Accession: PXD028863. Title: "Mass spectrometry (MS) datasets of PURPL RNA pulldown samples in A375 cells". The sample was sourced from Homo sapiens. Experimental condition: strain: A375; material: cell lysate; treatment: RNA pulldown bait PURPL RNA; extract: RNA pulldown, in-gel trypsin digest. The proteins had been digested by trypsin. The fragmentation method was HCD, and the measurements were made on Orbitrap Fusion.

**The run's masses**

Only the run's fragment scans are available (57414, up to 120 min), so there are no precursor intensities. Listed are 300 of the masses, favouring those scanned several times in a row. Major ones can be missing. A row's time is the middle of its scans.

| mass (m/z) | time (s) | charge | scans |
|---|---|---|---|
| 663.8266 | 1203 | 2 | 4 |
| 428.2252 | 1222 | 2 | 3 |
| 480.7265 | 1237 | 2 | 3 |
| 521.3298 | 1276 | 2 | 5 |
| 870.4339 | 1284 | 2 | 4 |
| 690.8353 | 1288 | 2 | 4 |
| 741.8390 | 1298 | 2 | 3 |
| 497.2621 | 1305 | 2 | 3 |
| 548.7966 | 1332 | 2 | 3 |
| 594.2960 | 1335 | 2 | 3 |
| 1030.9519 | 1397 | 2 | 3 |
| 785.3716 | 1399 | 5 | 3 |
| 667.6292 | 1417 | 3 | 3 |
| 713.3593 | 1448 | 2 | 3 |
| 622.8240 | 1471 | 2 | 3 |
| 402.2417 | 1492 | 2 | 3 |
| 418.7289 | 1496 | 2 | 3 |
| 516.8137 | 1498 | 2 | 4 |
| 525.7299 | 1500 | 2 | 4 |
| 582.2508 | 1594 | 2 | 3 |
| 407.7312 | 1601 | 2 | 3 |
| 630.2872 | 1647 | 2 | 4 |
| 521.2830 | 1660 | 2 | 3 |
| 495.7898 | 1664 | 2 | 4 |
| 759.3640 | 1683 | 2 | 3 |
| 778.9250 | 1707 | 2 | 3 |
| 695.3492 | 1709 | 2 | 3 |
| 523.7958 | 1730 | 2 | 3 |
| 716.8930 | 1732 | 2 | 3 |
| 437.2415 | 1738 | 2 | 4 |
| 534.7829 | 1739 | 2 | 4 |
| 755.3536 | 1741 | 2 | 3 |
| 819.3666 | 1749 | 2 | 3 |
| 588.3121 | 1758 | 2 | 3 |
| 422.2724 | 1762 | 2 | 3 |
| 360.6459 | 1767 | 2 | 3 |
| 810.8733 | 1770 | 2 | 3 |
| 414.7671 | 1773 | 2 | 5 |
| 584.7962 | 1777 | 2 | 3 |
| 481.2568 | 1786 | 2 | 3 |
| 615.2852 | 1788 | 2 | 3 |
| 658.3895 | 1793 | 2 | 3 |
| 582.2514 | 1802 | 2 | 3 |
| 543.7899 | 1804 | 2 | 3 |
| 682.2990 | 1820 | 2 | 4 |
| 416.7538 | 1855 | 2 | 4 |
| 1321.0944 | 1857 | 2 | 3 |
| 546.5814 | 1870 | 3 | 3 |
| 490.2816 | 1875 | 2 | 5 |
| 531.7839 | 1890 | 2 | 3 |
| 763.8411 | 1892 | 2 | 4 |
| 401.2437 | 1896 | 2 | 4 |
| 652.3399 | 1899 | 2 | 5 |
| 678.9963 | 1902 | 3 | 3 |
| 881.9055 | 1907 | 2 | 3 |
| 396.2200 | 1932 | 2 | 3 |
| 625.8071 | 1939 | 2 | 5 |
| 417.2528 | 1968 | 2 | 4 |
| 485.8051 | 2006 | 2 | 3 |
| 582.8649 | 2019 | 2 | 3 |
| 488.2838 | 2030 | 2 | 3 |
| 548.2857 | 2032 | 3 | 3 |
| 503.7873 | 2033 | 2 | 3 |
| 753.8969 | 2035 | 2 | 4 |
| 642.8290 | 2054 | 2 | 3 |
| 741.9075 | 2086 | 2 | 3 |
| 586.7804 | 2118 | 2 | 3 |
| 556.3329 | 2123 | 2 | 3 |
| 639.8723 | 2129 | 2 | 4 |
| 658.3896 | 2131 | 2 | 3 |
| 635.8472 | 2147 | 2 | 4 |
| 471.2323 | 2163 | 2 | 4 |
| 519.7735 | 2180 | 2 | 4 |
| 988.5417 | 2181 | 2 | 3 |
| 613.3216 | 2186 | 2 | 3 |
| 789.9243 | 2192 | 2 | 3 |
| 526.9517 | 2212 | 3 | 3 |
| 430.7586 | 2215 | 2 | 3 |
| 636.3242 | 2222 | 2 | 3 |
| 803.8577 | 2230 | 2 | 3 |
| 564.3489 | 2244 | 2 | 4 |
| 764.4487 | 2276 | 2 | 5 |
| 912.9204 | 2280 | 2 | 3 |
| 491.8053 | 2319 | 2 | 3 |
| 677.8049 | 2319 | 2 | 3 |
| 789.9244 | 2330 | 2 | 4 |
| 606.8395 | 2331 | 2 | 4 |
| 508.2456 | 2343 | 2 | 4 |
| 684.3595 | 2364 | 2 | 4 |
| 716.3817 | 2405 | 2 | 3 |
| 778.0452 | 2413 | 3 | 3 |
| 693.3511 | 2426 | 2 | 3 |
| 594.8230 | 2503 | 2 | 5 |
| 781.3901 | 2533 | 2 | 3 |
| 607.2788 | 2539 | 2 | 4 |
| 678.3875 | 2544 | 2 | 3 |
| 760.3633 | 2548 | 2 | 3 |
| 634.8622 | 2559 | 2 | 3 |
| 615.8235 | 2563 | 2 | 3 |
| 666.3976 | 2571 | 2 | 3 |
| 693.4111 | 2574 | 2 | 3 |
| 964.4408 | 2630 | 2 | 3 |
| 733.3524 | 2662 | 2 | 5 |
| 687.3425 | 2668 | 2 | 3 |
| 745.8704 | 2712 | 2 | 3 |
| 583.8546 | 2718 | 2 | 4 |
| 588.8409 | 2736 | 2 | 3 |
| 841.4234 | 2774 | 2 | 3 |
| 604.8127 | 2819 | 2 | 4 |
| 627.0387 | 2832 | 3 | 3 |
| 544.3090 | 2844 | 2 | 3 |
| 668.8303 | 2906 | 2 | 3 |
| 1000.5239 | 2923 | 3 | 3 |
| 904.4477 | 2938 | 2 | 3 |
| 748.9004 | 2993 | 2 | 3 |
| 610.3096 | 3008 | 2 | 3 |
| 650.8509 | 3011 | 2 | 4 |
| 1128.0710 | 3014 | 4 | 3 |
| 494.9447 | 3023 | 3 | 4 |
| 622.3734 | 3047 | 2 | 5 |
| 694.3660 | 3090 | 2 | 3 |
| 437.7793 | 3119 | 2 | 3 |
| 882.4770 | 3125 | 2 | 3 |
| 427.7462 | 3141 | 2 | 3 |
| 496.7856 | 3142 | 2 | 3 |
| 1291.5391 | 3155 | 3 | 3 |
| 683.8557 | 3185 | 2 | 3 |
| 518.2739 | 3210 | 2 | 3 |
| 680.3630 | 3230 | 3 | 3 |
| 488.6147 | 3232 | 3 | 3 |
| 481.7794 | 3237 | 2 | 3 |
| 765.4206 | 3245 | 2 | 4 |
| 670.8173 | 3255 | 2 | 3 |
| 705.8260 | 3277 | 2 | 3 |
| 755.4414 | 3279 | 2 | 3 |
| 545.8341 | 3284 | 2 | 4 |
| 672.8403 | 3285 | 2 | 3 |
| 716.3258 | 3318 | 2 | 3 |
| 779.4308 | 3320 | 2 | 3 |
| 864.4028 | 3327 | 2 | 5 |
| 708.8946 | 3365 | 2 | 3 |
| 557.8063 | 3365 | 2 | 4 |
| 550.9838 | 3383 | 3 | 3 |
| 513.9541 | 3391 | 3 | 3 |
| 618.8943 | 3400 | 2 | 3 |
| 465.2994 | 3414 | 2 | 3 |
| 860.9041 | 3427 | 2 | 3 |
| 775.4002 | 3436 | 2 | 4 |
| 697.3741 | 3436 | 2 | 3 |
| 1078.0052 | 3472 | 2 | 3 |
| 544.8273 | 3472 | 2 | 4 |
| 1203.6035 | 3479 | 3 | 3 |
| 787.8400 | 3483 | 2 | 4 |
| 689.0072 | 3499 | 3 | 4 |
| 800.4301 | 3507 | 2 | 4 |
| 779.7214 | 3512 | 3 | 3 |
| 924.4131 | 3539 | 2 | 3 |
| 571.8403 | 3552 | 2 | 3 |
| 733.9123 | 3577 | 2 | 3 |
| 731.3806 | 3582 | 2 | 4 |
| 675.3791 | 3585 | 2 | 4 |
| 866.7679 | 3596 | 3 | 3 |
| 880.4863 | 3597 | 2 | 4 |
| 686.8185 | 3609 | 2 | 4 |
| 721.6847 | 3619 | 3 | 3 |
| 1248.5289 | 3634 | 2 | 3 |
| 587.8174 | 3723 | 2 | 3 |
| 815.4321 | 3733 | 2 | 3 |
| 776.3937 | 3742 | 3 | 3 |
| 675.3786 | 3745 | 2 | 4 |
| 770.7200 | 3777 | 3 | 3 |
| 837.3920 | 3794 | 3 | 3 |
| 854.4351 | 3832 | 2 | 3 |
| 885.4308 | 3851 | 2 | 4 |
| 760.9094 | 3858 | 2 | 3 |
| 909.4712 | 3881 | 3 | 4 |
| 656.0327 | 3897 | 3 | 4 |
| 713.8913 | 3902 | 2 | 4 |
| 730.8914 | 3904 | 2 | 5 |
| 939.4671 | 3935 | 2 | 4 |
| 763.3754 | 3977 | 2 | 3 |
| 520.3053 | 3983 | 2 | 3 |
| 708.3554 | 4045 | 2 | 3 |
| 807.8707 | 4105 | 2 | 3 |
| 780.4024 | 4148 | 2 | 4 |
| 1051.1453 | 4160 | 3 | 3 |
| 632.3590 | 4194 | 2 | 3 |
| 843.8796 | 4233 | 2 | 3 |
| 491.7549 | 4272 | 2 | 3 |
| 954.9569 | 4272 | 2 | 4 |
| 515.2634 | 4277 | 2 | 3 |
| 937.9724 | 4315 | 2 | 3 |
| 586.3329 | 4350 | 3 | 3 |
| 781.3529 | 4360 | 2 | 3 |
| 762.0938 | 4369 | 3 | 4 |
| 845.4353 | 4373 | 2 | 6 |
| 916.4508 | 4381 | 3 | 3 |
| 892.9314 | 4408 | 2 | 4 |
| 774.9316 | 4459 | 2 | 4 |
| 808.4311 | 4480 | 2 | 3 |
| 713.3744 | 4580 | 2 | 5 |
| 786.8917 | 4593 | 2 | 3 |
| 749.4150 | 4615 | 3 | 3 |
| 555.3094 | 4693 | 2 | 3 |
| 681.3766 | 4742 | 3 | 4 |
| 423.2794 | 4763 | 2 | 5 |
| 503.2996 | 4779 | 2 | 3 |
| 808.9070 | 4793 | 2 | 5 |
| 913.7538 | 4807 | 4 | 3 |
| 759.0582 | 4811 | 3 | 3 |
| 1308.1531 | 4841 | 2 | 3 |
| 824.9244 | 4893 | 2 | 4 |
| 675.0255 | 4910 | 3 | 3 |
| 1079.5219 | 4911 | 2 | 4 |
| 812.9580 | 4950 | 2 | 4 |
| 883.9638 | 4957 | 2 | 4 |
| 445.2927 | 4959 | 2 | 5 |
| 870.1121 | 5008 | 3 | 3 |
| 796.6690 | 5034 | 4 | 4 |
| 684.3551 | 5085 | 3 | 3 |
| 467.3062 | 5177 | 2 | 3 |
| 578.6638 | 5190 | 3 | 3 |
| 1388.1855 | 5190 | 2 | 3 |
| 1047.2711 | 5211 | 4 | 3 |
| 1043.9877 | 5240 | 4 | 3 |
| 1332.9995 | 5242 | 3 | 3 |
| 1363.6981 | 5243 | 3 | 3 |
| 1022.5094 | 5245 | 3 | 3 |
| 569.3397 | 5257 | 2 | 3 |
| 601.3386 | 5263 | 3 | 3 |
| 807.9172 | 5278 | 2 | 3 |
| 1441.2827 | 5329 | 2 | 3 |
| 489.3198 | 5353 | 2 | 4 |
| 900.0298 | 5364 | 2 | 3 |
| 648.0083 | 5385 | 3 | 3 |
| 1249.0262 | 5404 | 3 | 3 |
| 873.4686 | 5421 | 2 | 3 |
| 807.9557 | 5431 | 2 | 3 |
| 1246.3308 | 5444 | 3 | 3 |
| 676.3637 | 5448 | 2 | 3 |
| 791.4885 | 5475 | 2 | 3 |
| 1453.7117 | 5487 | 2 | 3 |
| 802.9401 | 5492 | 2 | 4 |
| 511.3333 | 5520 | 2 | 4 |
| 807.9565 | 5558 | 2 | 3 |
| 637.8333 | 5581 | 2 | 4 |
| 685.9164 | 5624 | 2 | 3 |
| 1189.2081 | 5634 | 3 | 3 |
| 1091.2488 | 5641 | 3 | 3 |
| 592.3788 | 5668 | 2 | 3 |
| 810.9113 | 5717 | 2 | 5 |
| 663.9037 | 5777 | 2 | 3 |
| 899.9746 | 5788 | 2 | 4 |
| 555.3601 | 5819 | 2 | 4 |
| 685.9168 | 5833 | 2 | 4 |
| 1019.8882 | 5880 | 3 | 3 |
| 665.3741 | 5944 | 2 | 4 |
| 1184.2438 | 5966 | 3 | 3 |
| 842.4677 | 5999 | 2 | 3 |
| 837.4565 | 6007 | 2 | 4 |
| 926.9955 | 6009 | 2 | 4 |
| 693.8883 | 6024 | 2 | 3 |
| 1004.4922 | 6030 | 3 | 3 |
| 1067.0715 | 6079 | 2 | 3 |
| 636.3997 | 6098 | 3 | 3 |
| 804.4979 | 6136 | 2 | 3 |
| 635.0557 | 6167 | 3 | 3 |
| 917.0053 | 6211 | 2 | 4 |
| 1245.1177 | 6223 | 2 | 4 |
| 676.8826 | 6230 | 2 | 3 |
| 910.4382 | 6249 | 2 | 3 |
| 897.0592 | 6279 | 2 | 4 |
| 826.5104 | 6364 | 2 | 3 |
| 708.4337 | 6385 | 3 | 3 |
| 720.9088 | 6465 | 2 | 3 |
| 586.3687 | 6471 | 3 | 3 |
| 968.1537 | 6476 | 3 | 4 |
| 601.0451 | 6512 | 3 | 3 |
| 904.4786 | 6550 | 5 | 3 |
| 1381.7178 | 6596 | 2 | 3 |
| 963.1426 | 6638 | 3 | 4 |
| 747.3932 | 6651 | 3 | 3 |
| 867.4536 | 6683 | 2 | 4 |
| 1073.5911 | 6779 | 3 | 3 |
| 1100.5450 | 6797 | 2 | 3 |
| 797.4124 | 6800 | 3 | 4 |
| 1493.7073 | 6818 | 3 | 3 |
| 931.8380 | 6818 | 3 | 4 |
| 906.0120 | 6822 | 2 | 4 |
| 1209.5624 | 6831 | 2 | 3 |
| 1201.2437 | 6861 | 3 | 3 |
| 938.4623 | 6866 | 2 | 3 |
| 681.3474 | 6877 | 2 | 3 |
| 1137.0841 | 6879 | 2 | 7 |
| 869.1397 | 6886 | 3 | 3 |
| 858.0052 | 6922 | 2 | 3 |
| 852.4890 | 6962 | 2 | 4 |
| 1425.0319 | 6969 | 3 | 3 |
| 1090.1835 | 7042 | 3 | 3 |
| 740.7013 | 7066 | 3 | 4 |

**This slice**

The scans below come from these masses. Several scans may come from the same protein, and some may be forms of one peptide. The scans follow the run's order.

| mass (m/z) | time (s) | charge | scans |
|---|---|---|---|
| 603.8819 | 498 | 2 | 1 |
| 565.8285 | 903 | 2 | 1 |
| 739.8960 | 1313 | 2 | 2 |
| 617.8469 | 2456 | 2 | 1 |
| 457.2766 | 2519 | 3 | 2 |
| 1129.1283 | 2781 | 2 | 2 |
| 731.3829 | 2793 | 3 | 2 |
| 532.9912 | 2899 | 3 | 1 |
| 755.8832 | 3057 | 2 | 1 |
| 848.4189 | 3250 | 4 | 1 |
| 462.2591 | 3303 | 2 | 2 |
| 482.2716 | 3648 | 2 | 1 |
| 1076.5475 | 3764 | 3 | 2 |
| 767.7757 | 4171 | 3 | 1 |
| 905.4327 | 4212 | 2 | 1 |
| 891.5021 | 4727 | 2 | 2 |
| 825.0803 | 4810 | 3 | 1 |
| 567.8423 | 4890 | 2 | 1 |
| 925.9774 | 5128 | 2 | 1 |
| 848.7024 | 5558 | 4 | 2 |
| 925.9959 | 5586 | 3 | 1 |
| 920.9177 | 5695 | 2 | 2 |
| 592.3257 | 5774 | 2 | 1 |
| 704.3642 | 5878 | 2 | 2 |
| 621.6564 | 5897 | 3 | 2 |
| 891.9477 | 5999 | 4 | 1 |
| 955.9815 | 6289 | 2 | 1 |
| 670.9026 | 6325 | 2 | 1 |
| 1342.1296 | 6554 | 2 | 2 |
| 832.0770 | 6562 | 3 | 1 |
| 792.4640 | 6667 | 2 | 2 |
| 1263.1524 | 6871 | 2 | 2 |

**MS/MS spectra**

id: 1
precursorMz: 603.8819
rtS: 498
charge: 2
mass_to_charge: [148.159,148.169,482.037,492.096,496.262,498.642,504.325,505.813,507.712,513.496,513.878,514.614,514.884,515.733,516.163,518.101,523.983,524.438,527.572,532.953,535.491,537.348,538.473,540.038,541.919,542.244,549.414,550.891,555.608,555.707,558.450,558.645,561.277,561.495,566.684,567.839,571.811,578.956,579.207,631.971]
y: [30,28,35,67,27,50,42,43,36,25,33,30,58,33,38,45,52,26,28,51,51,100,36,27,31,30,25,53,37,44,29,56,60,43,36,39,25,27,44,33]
Proposed peptide: IKTPPKRPGGR (prob. 60%) / anything else (prob. 40%)
From: Histone-lysine N-methyltransferase EZH2 (EZH2, Q15910), if the peptide is right
Matched peaks:
537.348	b(5)

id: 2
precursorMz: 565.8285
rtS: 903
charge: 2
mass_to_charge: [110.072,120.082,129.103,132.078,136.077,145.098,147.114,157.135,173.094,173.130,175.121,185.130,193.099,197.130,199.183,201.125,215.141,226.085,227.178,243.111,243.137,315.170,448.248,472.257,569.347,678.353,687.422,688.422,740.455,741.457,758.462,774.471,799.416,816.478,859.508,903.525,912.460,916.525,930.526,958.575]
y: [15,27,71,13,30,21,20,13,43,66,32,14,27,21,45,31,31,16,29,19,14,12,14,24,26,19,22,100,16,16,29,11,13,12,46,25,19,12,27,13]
Proposed peptide: SINQPVAFVR (prob. 90%)
From: SRA stem-loop-interacting RNA-binding protein, mitochondrial (SLIRP, Q9GZT3)
Matched peaks:
120.082	imm F
173.130	a(2)
175.121	y(1)
201.125	b(2)
315.170	b(3)
688.422	y(6)
816.478	y(7)
930.526	y(8)

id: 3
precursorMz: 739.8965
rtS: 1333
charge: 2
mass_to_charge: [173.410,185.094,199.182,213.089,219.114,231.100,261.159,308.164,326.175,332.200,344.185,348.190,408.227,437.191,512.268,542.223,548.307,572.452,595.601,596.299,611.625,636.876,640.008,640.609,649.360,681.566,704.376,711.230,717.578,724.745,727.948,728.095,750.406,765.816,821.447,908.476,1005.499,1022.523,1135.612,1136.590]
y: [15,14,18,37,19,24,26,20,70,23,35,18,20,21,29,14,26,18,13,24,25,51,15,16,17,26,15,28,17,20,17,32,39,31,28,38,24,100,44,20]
Proposed peptide: ETLLNSATTSLNSK (prob. 99%)
From: T-complex protein 1 subunit delta (CCT4, P50991)
Matched peaks:
213.089	b(2)-H2O
231.100	b(2)
326.175	b(3)-H2O
344.185	b(3)
348.190	y(3)
548.307	y(5)
649.360	y(6)
750.406	y(7)
821.447	y(8)
908.476	y(9)
1005.499	y(10)-NH3
1022.523	y(10)
1135.612	y(11)

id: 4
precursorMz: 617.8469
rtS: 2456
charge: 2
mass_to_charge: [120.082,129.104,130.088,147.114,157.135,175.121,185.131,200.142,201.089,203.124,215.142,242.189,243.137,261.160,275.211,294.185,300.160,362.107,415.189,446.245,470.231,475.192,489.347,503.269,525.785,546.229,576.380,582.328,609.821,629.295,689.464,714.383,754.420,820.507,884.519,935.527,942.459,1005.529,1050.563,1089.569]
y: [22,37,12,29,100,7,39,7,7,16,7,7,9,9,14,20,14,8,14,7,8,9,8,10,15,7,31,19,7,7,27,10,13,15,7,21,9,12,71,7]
Proposed peptide: ALDDMISTLKK (prob. 99%)
From: T-complex protein 1 subunit gamma (CCT3, P49368)
Matched peaks:
129.104	y(1)-H2O
130.088	y(1)-NH3
147.114	y(1)
157.135	a(2)
185.131	b(2)
215.142	internal TL
242.189	internal LK
275.211	y(2)
300.160	b(3)
362.107	internal DDM
415.189	b(4)
475.192	internal LDDM
489.347	y(4)
525.785	y(9)^2
546.229	b(5)
576.380	y(5)
582.328	y(10)^2
689.464	y(6)
820.507	y(7)
935.527	y(8)
1050.563	y(9)
Another precursor seems to contribute: MVNHFIAEFK/2 at m/z 618.32, with y(2) 294.185, b(5) 629.295, y(6) 754.420, b(8) 942.459, y(8) 1005.529

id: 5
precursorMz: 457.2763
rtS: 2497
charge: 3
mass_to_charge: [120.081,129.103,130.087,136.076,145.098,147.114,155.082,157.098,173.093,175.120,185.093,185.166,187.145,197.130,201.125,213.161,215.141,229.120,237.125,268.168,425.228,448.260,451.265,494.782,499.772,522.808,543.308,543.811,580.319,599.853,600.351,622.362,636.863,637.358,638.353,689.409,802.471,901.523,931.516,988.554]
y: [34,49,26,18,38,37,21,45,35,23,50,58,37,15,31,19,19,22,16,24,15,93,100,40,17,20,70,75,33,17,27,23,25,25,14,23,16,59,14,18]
Proposed peptide: KRPSDVQSALLR (prob. 40%) / anything else (prob. 60%)
From: Protein DENND6B (DENND6B, Q8NEG7), if the peptide is right
Matched peaks:
175.120	y(1)
451.265	y(8)^2
494.782	y(9)^2
543.308	y(10)^2
543.811	y(10)^2 iso1
901.523	y(8)
988.554	y(9)

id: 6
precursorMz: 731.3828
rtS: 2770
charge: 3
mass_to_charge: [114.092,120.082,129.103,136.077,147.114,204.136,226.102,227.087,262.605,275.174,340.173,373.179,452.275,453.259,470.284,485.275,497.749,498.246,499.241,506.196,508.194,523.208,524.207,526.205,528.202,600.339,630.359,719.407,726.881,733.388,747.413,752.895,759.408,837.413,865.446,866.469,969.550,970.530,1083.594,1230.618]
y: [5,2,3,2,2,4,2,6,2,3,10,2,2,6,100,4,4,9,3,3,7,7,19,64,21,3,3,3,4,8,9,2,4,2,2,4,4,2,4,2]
Proposed peptide: VTISFMKELM[+15.9949]QWYKDQK with an M+1 precursor (prob. 20%) / VTISFM[+15.9949]KELMQWYKDQK with an M+1 precursor (prob. 10%) / anything else (prob. 70%)
The peaks do not settle the modification site.
From: Serine/threonine-protein phosphatase 5 (PPP5C, P53041), if the peptide is right
Matched peaks for the first candidate:
120.082	imm F
129.103	y(1)-H2O
136.077	imm Y
147.114	y(1)
275.174	y(2)
373.179	y(3)-NH3
498.246	y(7)^2
837.413	b(13)^2

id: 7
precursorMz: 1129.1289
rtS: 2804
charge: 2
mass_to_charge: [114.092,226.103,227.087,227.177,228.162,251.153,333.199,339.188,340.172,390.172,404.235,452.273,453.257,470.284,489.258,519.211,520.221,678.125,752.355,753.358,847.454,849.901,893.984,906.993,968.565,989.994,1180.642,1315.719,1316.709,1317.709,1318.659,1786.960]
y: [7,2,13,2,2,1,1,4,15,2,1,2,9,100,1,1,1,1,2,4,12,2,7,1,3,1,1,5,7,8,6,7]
Proposed peptide: not identified

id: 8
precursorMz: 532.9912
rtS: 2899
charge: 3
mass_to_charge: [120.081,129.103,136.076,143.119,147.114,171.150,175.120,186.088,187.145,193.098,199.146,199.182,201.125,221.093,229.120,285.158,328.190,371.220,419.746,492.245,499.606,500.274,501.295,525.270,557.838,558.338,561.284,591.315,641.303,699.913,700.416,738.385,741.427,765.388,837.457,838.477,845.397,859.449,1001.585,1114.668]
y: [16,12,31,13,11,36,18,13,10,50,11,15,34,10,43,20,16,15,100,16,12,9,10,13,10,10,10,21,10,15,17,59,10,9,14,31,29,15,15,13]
Proposed peptide: VVNAVLTQIDQIKR (prob. 90%)
From: Pachytene checkpoint protein 2 homolog (TRIP13, Q15645)
Matched peaks:
171.150	a(2)
175.120	y(1)
199.146	b(2)
501.295	y(8)^2
557.838	y(9)^2
558.338	y(9)^2 iso1
699.913	y(12)^2
700.416	y(12)^2 iso1
1001.585	y(8)
1114.668	y(9)

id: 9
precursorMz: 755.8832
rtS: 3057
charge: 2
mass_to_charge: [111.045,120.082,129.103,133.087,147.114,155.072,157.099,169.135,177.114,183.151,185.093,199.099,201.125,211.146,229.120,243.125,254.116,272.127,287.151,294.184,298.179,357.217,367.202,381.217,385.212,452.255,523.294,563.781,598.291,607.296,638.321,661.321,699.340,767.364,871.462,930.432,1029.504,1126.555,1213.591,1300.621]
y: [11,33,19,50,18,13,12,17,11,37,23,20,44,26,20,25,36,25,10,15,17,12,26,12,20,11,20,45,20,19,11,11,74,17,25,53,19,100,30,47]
Proposed peptide: LPSSPVYEDAASFK (prob. 99%)
From: Src substrate cortactin (CTTN, Q14247)
Matched peaks:
120.082	imm F
129.103	y(1)-H2O
147.114	y(1)
157.099	internal PS-CO
183.151	a(2)
185.093	internal PS
211.146	b(2)
254.116	internal PSS-H2O
272.127	internal PSS
294.184	y(2)
298.179	b(3)
357.217	a(4)
367.202	b(4)-H2O
381.217	y(3)
385.212	b(4)
452.255	y(4)
523.294	y(5)
563.781	y(10)^2
598.291	y(11)-H2O^2
607.296	y(11)^2
638.321	y(6)
699.340	y(13)^2
767.364	y(7)
930.432	y(8)
1029.504	y(9)
1126.555	y(10)
1213.591	y(11)
1300.621	y(12)

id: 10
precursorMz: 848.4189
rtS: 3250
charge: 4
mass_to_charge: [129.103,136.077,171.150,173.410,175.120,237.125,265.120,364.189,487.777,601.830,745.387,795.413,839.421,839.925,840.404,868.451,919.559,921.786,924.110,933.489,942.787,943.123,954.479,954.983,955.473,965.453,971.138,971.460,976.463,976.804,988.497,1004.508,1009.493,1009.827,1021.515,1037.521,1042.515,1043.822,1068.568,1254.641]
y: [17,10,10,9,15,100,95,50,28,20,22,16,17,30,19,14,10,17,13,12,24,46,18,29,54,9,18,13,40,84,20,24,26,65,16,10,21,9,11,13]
Proposed peptide: TYVVTGN[+0.9840]M[+15.9949]GSNDKVGDFVATDLDTGRPSTTVR (prob. 30%) / TYVVTGNM[+15.9949]GSNDKVGDFVATDLDTGRPSTTVR with an M+1 precursor (prob. 15%) / TYVVTGNM[+15.9949]GSN[+0.9840]DKVGDFVATDLDTGRPSTTVR (prob. 10%) / anything else (prob. 45%)
From: Desmoglein-1 (DSG1, Q02413), a common contaminant, if the peptide is right
Matched peaks for the first candidate:
136.077	imm Y
175.120	y(1)
237.125	a(2)
265.120	b(2)
364.189	b(3)
487.777	y(9)^2
601.830	y(11)^2
745.387	y(14)^2
868.451	y(16)^2
924.110	y(26)^3
943.123	y(27)^3
954.479	y(18)^2
954.983	y(18)^2 iso1
976.804	y(28)^3
1009.827	y(29)^3
1254.641	y(24)^2

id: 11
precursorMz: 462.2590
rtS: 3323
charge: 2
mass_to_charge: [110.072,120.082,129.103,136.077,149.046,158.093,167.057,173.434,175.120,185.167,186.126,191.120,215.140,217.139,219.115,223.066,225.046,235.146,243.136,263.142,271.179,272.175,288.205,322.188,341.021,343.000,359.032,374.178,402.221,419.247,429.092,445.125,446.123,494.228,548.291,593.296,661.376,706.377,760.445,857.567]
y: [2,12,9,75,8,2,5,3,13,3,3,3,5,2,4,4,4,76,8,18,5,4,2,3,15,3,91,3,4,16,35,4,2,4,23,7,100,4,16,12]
Proposed peptide: VYELMLR (prob. 90%)
From: Sorting nexin-13 (SNX13, Q9Y5W8)
Matched peaks:
136.077	imm Y
158.093	y(1)-NH3
175.120	y(1)
215.140	internal EL-CO
235.146	a(2)
243.136	internal EL
263.142	b(2)
271.179	y(2)-NH3
288.205	y(2)
322.188	y(5)-H2O^2
374.178	b(3)-H2O
402.221	y(3)-NH3
419.247	y(3)
661.376	y(5)

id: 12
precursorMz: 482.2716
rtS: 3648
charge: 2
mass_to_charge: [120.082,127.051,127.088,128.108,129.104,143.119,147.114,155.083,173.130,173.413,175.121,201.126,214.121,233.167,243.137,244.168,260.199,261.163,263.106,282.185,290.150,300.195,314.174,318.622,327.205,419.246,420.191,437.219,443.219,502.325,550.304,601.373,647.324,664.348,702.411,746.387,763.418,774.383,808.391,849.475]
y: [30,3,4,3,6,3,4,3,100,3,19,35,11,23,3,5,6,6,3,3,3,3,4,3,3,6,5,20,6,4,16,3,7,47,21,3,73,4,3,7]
Proposed peptide: LSVAAFAER (prob. 85%) / anything else (prob. 15%)
From: Protocadherin-12 (PCDH12, Q9NPG4)
Matched peaks:
120.082	imm F
173.130	a(2)
175.121	y(1)
201.126	b(2)
282.185	b(3)-H2O
300.195	b(3)
647.324	y(6)-NH3
664.348	y(6)
746.387	y(7)-NH3
763.418	y(7)

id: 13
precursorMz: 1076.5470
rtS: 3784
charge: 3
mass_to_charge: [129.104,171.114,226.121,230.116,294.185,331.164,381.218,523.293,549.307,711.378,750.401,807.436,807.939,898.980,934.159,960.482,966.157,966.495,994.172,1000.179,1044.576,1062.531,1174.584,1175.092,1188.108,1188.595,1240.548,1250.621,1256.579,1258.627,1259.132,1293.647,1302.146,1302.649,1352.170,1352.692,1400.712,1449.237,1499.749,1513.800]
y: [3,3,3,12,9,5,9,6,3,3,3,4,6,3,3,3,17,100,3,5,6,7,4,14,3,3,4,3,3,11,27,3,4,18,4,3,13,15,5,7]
Proposed peptide: no confident match

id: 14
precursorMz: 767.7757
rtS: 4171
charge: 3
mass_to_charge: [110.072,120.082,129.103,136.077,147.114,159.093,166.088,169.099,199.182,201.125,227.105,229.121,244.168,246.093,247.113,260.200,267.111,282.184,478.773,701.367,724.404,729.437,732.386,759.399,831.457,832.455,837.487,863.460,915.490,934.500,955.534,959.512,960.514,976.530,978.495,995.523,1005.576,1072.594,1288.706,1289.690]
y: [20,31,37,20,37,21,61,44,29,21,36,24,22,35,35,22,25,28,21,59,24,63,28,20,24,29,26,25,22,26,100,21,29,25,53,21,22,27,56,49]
Proposed peptide: APIPQKQEILVEPEPLFGAPK (prob. 90%)
From: UBX domain-containing protein 7 (UBXN7, O94888)
Matched peaks:
120.082	imm F
129.103	y(1)-H2O
147.114	y(1)
169.099	b(2)
244.168	y(2)
282.184	b(3)
724.404	internal PQKQEI
729.437	y(7)
955.534	y(9)
1005.576	b(9)

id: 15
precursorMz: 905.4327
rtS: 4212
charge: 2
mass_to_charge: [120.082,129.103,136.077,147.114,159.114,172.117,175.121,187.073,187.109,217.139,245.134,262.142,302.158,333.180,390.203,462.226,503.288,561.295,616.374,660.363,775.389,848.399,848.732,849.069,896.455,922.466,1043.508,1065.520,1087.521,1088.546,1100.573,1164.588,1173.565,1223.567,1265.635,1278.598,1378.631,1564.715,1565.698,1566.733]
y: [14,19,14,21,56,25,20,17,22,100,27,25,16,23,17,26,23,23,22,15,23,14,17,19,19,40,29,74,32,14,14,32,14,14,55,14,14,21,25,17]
Proposed peptide: SVGDGETVE[+14.0157]FDVVEGEK (prob. 90%)
From: Y-box-binding protein 1 (YBX1, P67809) (or a close relative)
Matched peaks:
120.082	imm F
129.103	y(1)-H2O
147.114	y(1)
159.114	a(2)
187.073	internal GE
187.109	b(2)
333.180	y(3)
390.203	internal VE[+14.0157]F
462.226	y(4)
561.295	y(5)
660.363	y(6)
775.389	y(7)
922.466	y(8)
1065.520	y(9)
1164.588	y(10)
1265.635	y(11)
1566.733	y(14)

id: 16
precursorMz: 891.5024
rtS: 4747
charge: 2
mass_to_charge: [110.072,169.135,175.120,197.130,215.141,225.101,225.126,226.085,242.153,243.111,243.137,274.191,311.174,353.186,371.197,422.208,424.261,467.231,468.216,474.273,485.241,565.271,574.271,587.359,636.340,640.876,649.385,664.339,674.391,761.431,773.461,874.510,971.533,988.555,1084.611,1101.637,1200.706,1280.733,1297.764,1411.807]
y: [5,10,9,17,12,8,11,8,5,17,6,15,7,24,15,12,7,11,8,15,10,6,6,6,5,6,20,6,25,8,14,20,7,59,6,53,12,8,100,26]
Proposed peptide: AKDAAFATLVSDRFLR with an M+1 precursor (prob. 45%) / FRVLGTLSNSRDFLR with an M+1 precursor (prob. 15%) / anything else (prob. 40%)
The evidence is split between these peptides.
From: Nuclear pore complex protein Nup85 (NUP85, Q9BW27), if the peptide is right
Matched peaks for the first candidate:
175.120	y(1)
971.533	b(10)-NH3
988.555	b(10)

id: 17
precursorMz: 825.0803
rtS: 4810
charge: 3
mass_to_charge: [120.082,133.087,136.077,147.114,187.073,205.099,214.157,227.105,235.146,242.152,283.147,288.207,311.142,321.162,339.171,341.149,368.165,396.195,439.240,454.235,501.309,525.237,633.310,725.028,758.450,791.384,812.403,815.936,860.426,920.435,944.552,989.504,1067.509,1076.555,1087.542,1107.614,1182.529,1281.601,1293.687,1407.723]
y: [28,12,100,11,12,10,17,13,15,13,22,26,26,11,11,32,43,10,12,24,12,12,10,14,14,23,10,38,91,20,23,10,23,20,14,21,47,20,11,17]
Proposed peptide: unassigned

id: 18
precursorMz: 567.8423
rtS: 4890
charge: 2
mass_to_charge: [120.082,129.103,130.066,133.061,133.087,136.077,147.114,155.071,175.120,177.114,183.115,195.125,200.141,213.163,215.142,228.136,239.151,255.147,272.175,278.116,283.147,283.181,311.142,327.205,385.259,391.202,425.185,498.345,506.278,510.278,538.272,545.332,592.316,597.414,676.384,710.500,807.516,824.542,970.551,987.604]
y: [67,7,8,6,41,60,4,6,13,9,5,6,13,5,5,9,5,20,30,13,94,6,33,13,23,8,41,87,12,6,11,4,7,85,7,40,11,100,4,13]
Proposed peptide: FYNLVLLPR (prob. 99%)
From: Bystin (BYSL, Q13895)
Matched peaks:
120.082	imm F
136.077	imm Y
175.120	y(1)
200.141	internal NL-CO
213.163	internal LV
228.136	internal NL
255.147	y(2)-NH3
272.175	y(2)
278.116	internal YN
283.147	a(2)
311.142	b(2)
327.205	internal NLV
385.259	y(3)
391.202	internal YNL
425.185	b(3)
498.345	y(4)
510.278	a(4)
538.272	b(4)
597.414	y(5)
710.500	y(6)
807.516	y(7)-NH3
824.542	y(7)
987.604	y(8)

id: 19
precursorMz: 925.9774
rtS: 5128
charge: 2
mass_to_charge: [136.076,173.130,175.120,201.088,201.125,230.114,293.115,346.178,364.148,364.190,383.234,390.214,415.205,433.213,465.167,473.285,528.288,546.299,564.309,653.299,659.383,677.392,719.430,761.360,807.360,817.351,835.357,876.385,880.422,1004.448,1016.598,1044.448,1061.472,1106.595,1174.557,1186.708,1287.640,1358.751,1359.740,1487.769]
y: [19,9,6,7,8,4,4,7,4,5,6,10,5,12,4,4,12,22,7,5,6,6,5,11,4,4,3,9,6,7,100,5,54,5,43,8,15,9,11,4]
Proposed peptide: SIYSLILGQDNAADQSR (prob. 99%)
From: ER membrane protein complex subunit 3 (EMC3, Q9P0I2)
Matched peaks:
136.076	imm Y
173.130	a(2)
175.120	y(1)
201.125	b(2)
346.178	b(3)-H2O
364.190	b(3)
390.214	y(3)
433.213	b(4)-H2O
546.299	b(5)-H2O
564.309	b(5)
659.383	b(6)-H2O
677.392	b(6)
761.360	y(7)
876.385	y(8)
1004.448	y(9)
1044.448	y(10)-NH3
1061.472	y(10)
1174.557	y(11)
1287.640	y(12)
1487.769	y(14)

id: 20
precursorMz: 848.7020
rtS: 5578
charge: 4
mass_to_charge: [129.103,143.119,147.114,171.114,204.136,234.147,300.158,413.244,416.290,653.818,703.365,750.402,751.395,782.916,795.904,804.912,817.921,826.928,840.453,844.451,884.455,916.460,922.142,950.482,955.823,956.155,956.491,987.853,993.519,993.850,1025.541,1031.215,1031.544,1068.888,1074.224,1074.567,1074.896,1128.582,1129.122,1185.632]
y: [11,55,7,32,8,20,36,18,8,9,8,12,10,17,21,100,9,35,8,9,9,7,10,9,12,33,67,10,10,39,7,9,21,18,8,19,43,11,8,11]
Proposed peptide: GIEILTDMSRPVELSDRETLLNSATTSLNSK with an M+1 precursor (prob. 80%) / anything else (prob. 20%)
From: T-complex protein 1 subunit delta (CCT4, P50991), if the peptide is right
Matched peaks:
129.103	y(1)-H2O
143.119	a(2)
147.114	y(1)
171.114	b(2)
234.147	y(2)
300.158	b(3)
413.244	b(4)
750.402	y(7)
922.142	y(25)^3
955.823	y(26)^3
956.155	y(26)^3 iso1
956.491	y(26)^3 iso2
993.519	y(27)^3
993.850	y(27)^3 iso1
1031.215	y(28)^3
1031.544	y(28)^3 iso1
1074.224	y(29)^3
1074.567	y(29)^3 iso1
1074.896	y(29)^3 iso2
1128.582	b(20)^2

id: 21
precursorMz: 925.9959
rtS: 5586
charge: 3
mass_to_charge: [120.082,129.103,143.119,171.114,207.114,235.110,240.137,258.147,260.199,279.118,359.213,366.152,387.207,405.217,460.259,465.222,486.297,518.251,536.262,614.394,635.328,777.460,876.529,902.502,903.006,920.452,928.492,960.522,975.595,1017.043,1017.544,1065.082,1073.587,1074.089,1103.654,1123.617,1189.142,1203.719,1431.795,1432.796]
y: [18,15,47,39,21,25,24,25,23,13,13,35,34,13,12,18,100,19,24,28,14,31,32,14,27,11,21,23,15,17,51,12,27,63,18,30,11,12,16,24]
Proposed peptide: not identified

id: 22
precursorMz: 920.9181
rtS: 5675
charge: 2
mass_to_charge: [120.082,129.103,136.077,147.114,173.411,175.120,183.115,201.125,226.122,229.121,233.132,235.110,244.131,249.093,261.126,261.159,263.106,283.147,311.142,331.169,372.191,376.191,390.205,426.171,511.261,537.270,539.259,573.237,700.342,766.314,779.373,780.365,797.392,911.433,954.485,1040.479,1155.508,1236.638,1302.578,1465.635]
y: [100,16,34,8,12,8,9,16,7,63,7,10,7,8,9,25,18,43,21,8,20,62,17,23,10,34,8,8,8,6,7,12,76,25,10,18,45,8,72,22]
Proposed peptide: IDFYFDENPYFENK (prob. 99%)
From: Protein SET (SET, Q01105) (or a close relative)
Matched peaks:
120.082	imm F
129.103	y(1)-H2O
136.077	imm Y
147.114	y(1)
201.125	a(2)
229.121	b(2)
233.132	internal PY-CO
235.110	internal DF-CO
244.131	y(2)-NH3
261.126	internal PY
261.159	y(2)
263.106	internal DF
283.147	internal FY-CO
311.142	internal FY
372.191	y(3)-H2O
376.191	b(3)
390.205	y(3)
426.171	internal DFY
511.261	a(4)
537.270	y(4)
539.259	b(4)
573.237	internal DFYF
700.342	y(5)
779.373	y(6)-H2O
780.365	y(6)-NH3
797.392	y(6)
911.433	y(7)
1040.479	y(8)
1155.508	y(9)
1302.578	y(10)
1465.635	y(11)

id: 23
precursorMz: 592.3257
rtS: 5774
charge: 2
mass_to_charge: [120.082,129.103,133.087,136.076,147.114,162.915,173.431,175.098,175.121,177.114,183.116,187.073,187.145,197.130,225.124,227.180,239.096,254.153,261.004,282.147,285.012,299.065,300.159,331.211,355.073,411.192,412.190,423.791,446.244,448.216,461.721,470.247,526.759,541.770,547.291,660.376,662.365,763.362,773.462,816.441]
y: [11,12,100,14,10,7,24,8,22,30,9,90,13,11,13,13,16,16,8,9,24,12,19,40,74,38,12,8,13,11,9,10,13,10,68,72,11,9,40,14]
Proposed peptide: [-17.0265]-QLGELLTDGVR (prob. 99%)
From: Interferon regulatory factor 2-binding protein 1 (IRF2BP1, Q8IU81)
Matched peaks:
175.121	y(1)
197.130	a(2)
225.124	b(2)
254.153	a(3)
282.147	b(3)
300.159	internal LGE
331.211	y(3)
411.192	b(4)
446.244	y(4)
547.291	y(5)
660.376	y(6)
773.462	y(7)

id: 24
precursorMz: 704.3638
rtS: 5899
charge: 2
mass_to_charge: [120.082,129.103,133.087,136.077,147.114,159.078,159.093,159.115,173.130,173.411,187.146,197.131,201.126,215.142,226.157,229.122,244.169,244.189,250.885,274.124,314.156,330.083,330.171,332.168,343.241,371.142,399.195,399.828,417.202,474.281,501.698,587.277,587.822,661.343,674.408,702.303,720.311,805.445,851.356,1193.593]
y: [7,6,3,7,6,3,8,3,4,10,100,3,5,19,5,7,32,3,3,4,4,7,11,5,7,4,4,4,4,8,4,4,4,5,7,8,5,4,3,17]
Proposed peptide: TIDSWMSIMVPK (prob. 99%)
From: Glia-derived nexin (SERPINE2, P07093)
Matched peaks:
129.103	y(1)-H2O
147.114	y(1)
159.093	imm W
173.130	internal SI-CO
187.146	a(2)
197.131	b(2)-H2O
201.126	internal SI
215.142	b(2)
226.157	y(2)-H2O
229.122	internal ID
244.169	y(2)
274.124	internal SW
314.156	internal MSI-H2O
330.171	b(3)
332.168	internal MSI
343.241	y(3)
399.195	b(4)-H2O
417.202	b(4)
474.281	y(4)
674.408	y(6)
805.445	y(7)
1193.593	y(10)

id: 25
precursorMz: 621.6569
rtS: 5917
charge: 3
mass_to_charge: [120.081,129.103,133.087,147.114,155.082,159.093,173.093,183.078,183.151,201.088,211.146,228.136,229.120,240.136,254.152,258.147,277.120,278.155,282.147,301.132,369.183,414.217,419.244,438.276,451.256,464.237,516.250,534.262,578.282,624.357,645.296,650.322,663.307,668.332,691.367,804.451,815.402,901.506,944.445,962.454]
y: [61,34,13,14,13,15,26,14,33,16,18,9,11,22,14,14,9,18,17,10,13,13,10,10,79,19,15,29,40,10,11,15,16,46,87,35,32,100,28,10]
Proposed peptide: EAVEKEFEPLLNWMK (prob. 99%)
From: Endoplasmin (HSP90B1, P14625)
Matched peaks:
120.081	imm F
129.103	y(1)-H2O
147.114	y(1)
159.093	imm W
173.093	a(2)
183.078	b(2)-H2O
183.151	internal PL-CO
201.088	b(2)
211.146	internal PL
228.136	internal LN
229.120	internal VE
240.136	internal EK-H2O
258.147	internal EK
277.120	internal EF
278.155	y(2)
282.147	b(3)-H2O
301.132	internal NW
414.217	internal LNW
438.276	internal PLLN
451.256	y(7)^2
464.237	y(3)
534.262	internal EKEF
578.282	y(4)
624.357	internal PLLNW
668.332	b(6)-H2O
691.367	y(5)
804.451	y(6)
815.402	b(7)-H2O
901.506	y(7)
944.445	b(8)-H2O
962.454	b(8)

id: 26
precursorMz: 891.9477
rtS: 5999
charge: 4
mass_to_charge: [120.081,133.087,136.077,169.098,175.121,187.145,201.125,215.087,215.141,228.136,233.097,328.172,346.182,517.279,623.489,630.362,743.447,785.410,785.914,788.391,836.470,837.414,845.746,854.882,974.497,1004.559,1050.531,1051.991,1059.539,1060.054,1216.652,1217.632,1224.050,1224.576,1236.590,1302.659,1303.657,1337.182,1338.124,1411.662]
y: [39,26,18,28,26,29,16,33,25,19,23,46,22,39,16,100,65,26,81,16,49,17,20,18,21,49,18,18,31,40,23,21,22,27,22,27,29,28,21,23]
Proposed peptide: MTIAGTTDTPTDVTHHPIPSEEDINFILNEVR with an M+1 precursor (prob. 30%) / anything else (prob. 70%)
From: Glycerol-3-phosphate dehydrogenase, mitochondrial (GPD2, P43304), if the peptide is right
Matched peaks:
120.081	imm F
175.121	y(1)
215.087	b(2)-H2O
233.097	b(2)
328.172	b(3)-H2O
346.182	b(3)
517.279	y(4)
630.362	y(5)
743.447	y(6)
1004.559	y(8)

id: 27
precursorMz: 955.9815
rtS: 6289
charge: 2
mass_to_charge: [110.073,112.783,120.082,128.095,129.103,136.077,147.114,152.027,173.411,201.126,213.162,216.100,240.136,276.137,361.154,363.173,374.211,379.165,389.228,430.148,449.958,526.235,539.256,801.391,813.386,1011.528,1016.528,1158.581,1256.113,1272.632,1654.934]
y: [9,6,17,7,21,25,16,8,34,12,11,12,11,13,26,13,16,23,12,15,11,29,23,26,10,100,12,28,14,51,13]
Proposed peptide: YSQFINFPIYVW[+31.9898]SSK (prob. 85%) / anything else (prob. 15%)
From: Endoplasmin (HSP90B1, P14625)
Matched peaks:
120.082	imm F
129.103	y(1)-H2O
136.077	imm Y
147.114	y(1)
216.100	internal SQ
276.137	internal QF
361.154	b(3)-H2O
363.173	internal SQF
374.211	internal PIY
379.165	b(3)
526.235	b(4)
539.256	y(4)
801.391	y(6)
1011.528	y(8)
1158.581	y(9)
1272.632	y(10)

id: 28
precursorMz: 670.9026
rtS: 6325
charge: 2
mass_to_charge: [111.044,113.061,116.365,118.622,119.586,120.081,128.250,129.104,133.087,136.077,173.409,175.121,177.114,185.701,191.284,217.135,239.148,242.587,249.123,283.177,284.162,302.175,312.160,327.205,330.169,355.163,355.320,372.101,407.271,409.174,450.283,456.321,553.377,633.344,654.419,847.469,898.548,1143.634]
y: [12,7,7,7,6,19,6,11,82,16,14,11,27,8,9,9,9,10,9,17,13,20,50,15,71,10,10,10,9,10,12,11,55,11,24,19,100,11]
Proposed peptide: [+42.0106]-SSILPFTPPIVK (prob. 90%)
From: Mothers against decapentaplegic homolog 3 (SMAD3, P84022)
Matched peaks:
120.081	imm F
129.104	y(1)-H2O
249.123	internal FT
302.175	a(3)
312.160	b(3)-H2O
330.169	b(3)
407.271	internal PPIV
456.321	y(4)
553.377	y(5)
654.419	y(6)
898.548	y(8)

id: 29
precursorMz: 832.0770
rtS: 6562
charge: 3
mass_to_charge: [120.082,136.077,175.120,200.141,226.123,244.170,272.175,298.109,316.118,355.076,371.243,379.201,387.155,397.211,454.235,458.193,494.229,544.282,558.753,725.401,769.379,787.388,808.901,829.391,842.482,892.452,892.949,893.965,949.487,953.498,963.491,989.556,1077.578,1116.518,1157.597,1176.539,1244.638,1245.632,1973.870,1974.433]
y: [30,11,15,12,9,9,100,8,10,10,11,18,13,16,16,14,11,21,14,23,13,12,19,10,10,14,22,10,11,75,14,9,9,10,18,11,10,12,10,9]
Proposed peptide: QTEVETVM[+15.9949]SEVSGFPMPQLDPR with an M+1 precursor (prob. 90%)
From: Bystin (BYSL, Q13895)
Matched peaks:
120.082	imm F
175.120	y(1)
226.123	internal PQ
272.175	y(2)
454.235	internal PQLD
725.401	y(6)
769.379	b(7)-H2O
787.388	b(7)
953.498	y(8)
1157.597	y(10)

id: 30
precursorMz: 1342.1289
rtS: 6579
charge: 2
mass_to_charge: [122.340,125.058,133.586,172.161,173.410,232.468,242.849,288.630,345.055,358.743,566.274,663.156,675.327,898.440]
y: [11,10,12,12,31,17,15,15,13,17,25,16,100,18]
Proposed peptide: AVDFFGAFYMSNTTDVELAGLDGDK (prob. 60%) / anything else (prob. 40%)
From: Protein transport protein Sec24C (SEC24C, P53992), if the peptide is right
Matched peaks:
675.327	y(7)

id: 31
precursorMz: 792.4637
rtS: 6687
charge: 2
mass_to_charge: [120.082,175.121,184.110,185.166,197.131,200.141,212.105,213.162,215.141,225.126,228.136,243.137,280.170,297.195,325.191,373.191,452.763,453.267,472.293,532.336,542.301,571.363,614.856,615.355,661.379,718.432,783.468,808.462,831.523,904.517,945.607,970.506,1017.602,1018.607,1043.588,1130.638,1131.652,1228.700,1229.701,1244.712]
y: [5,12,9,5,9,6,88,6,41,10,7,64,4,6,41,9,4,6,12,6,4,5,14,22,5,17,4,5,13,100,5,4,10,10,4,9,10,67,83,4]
Proposed peptide: ELIPNIPFQMLLR (prob. 99%)
From: Pyruvate carboxylase, mitochondrial (PC, P11498)
Matched peaks:
120.082	imm F
175.121	y(1)
184.110	internal PN-CO
200.141	internal NI-CO
212.105	internal PN
215.141	a(2)
225.126	b(2)-H2O
228.136	internal NI
243.137	b(2)
325.191	internal IPN
373.191	internal PFQ
452.763	y(7)^2
532.336	y(4)
614.856	y(10)^2
904.517	y(7)
1017.602	y(8)
1018.607	y(8) iso1
1131.652	y(9)
1228.700	y(10)
1229.701	y(10) iso1

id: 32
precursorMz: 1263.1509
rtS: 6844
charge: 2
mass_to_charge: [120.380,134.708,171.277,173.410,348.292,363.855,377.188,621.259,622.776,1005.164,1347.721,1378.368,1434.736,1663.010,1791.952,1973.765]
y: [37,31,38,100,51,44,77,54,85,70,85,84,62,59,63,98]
Proposed peptide: NYVEDIPFLSPTFNPQEVFIR (prob. 90%)
From: Lysophosphatidic acid phosphatase type 6 (ACP6, Q9NPH0)
Matched peaks:
377.188	b(3)
621.259	b(5)
1347.721	y(11)
1434.736	y(12)
1791.952	y(15)

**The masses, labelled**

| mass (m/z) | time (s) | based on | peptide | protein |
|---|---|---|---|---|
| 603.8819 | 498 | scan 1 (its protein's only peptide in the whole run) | IKTPPKRPGGR (uncertain) | EZH2, if the peptide is right (rests on one peptide) |
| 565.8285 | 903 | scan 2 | SINQPVAFVR | SLIRP |
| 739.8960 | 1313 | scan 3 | ETLLNSATTSLNSK | CCT4 |
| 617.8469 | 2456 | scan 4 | ALDDMISTLKK | CCT3 |
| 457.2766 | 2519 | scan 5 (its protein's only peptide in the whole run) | KRPSDVQSALLR (only a guess) | DENND6B, if the peptide is right (rests on one peptide) |
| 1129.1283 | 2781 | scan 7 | no label | - |
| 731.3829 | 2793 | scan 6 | VTISFMKELM[+15.9949]QWYKDQK with an M+1 precursor (only a guess) | PPP5C, if the peptide is right |
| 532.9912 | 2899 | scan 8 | VVNAVLTQIDQIKR | TRIP13 |
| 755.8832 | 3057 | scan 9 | LPSSPVYEDAASFK | CTTN |
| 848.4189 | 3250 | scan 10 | TYVVTGN[+0.9840]M[+15.9949]GSNDKVGDFVATDLDTGRPSTTVR (only a guess) | DSG1, a contaminant, if the peptide is right |
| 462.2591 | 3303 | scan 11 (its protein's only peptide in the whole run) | VYELMLR | SNX13 (rests on one peptide) |
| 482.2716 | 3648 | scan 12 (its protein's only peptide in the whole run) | LSVAAFAER | PCDH12 (rests on one peptide) |
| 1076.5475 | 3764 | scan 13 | no label | - |
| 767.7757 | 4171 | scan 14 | APIPQKQEILVEPEPLFGAPK | UBXN7 |
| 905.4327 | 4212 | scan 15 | SVGDGETVE[+14.0157]FDVVEGEK | YBX1 (or a close relative) |
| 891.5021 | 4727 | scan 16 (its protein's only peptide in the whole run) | AKDAAFATLVSDRFLR with an M+1 precursor (only a guess) | NUP85, if the peptide is right (rests on one peptide) |
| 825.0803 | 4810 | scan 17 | no label | - |
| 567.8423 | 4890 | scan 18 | FYNLVLLPR | BYSL |
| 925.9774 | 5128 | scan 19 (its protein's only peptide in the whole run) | SIYSLILGQDNAADQSR | EMC3 (rests on one peptide) |
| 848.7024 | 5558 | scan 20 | GIEILTDMSRPVELSDRETLLNSATTSLNSK with an M+1 precursor (uncertain) | CCT4, if the peptide is right |
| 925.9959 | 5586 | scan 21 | no label | - |
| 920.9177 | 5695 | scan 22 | IDFYFDENPYFENK | SET (or a close relative) |
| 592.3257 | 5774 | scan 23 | [-17.0265]-QLGELLTDGVR | IRF2BP1 |
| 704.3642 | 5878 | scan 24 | TIDSWMSIMVPK | SERPINE2 |
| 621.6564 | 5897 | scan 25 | EAVEKEFEPLLNWMK | HSP90B1 |
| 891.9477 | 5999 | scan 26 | MTIAGTTDTPTDVTHHPIPSEEDINFILNEVR with an M+1 precursor (only a guess) | GPD2, if the peptide is right |
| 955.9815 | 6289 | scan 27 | YSQFINFPIYVW[+31.9898]SSK | HSP90B1 |
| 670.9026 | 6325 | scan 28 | [+42.0106]-SSILPFTPPIVK | SMAD3 |
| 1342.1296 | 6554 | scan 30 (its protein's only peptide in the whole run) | AVDFFGAFYMSNTTDVELAGLDGDK (uncertain) | SEC24C, if the peptide is right (rests on one peptide) |
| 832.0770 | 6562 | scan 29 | QTEVETVM[+15.9949]SEVSGFPMPQLDPR with an M+1 precursor | BYSL |
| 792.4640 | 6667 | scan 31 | ELIPNIPFQMLLR | PC |
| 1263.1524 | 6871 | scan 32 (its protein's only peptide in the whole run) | NYVEDIPFLSPTFNPQEVFIR | ACP6 (rests on one peptide) |

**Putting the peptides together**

- Scans 18 and 29: 2 peptides of Bystin (BYSL, Q13895). These scans cover residues 159-180 and 249-257 of its 437 residues.
- Scans 25 and 27: 2 peptides of Endoplasmin (HSP90B1, P14625). These scans cover residues 271-285 and 609-623 of its 803 residues.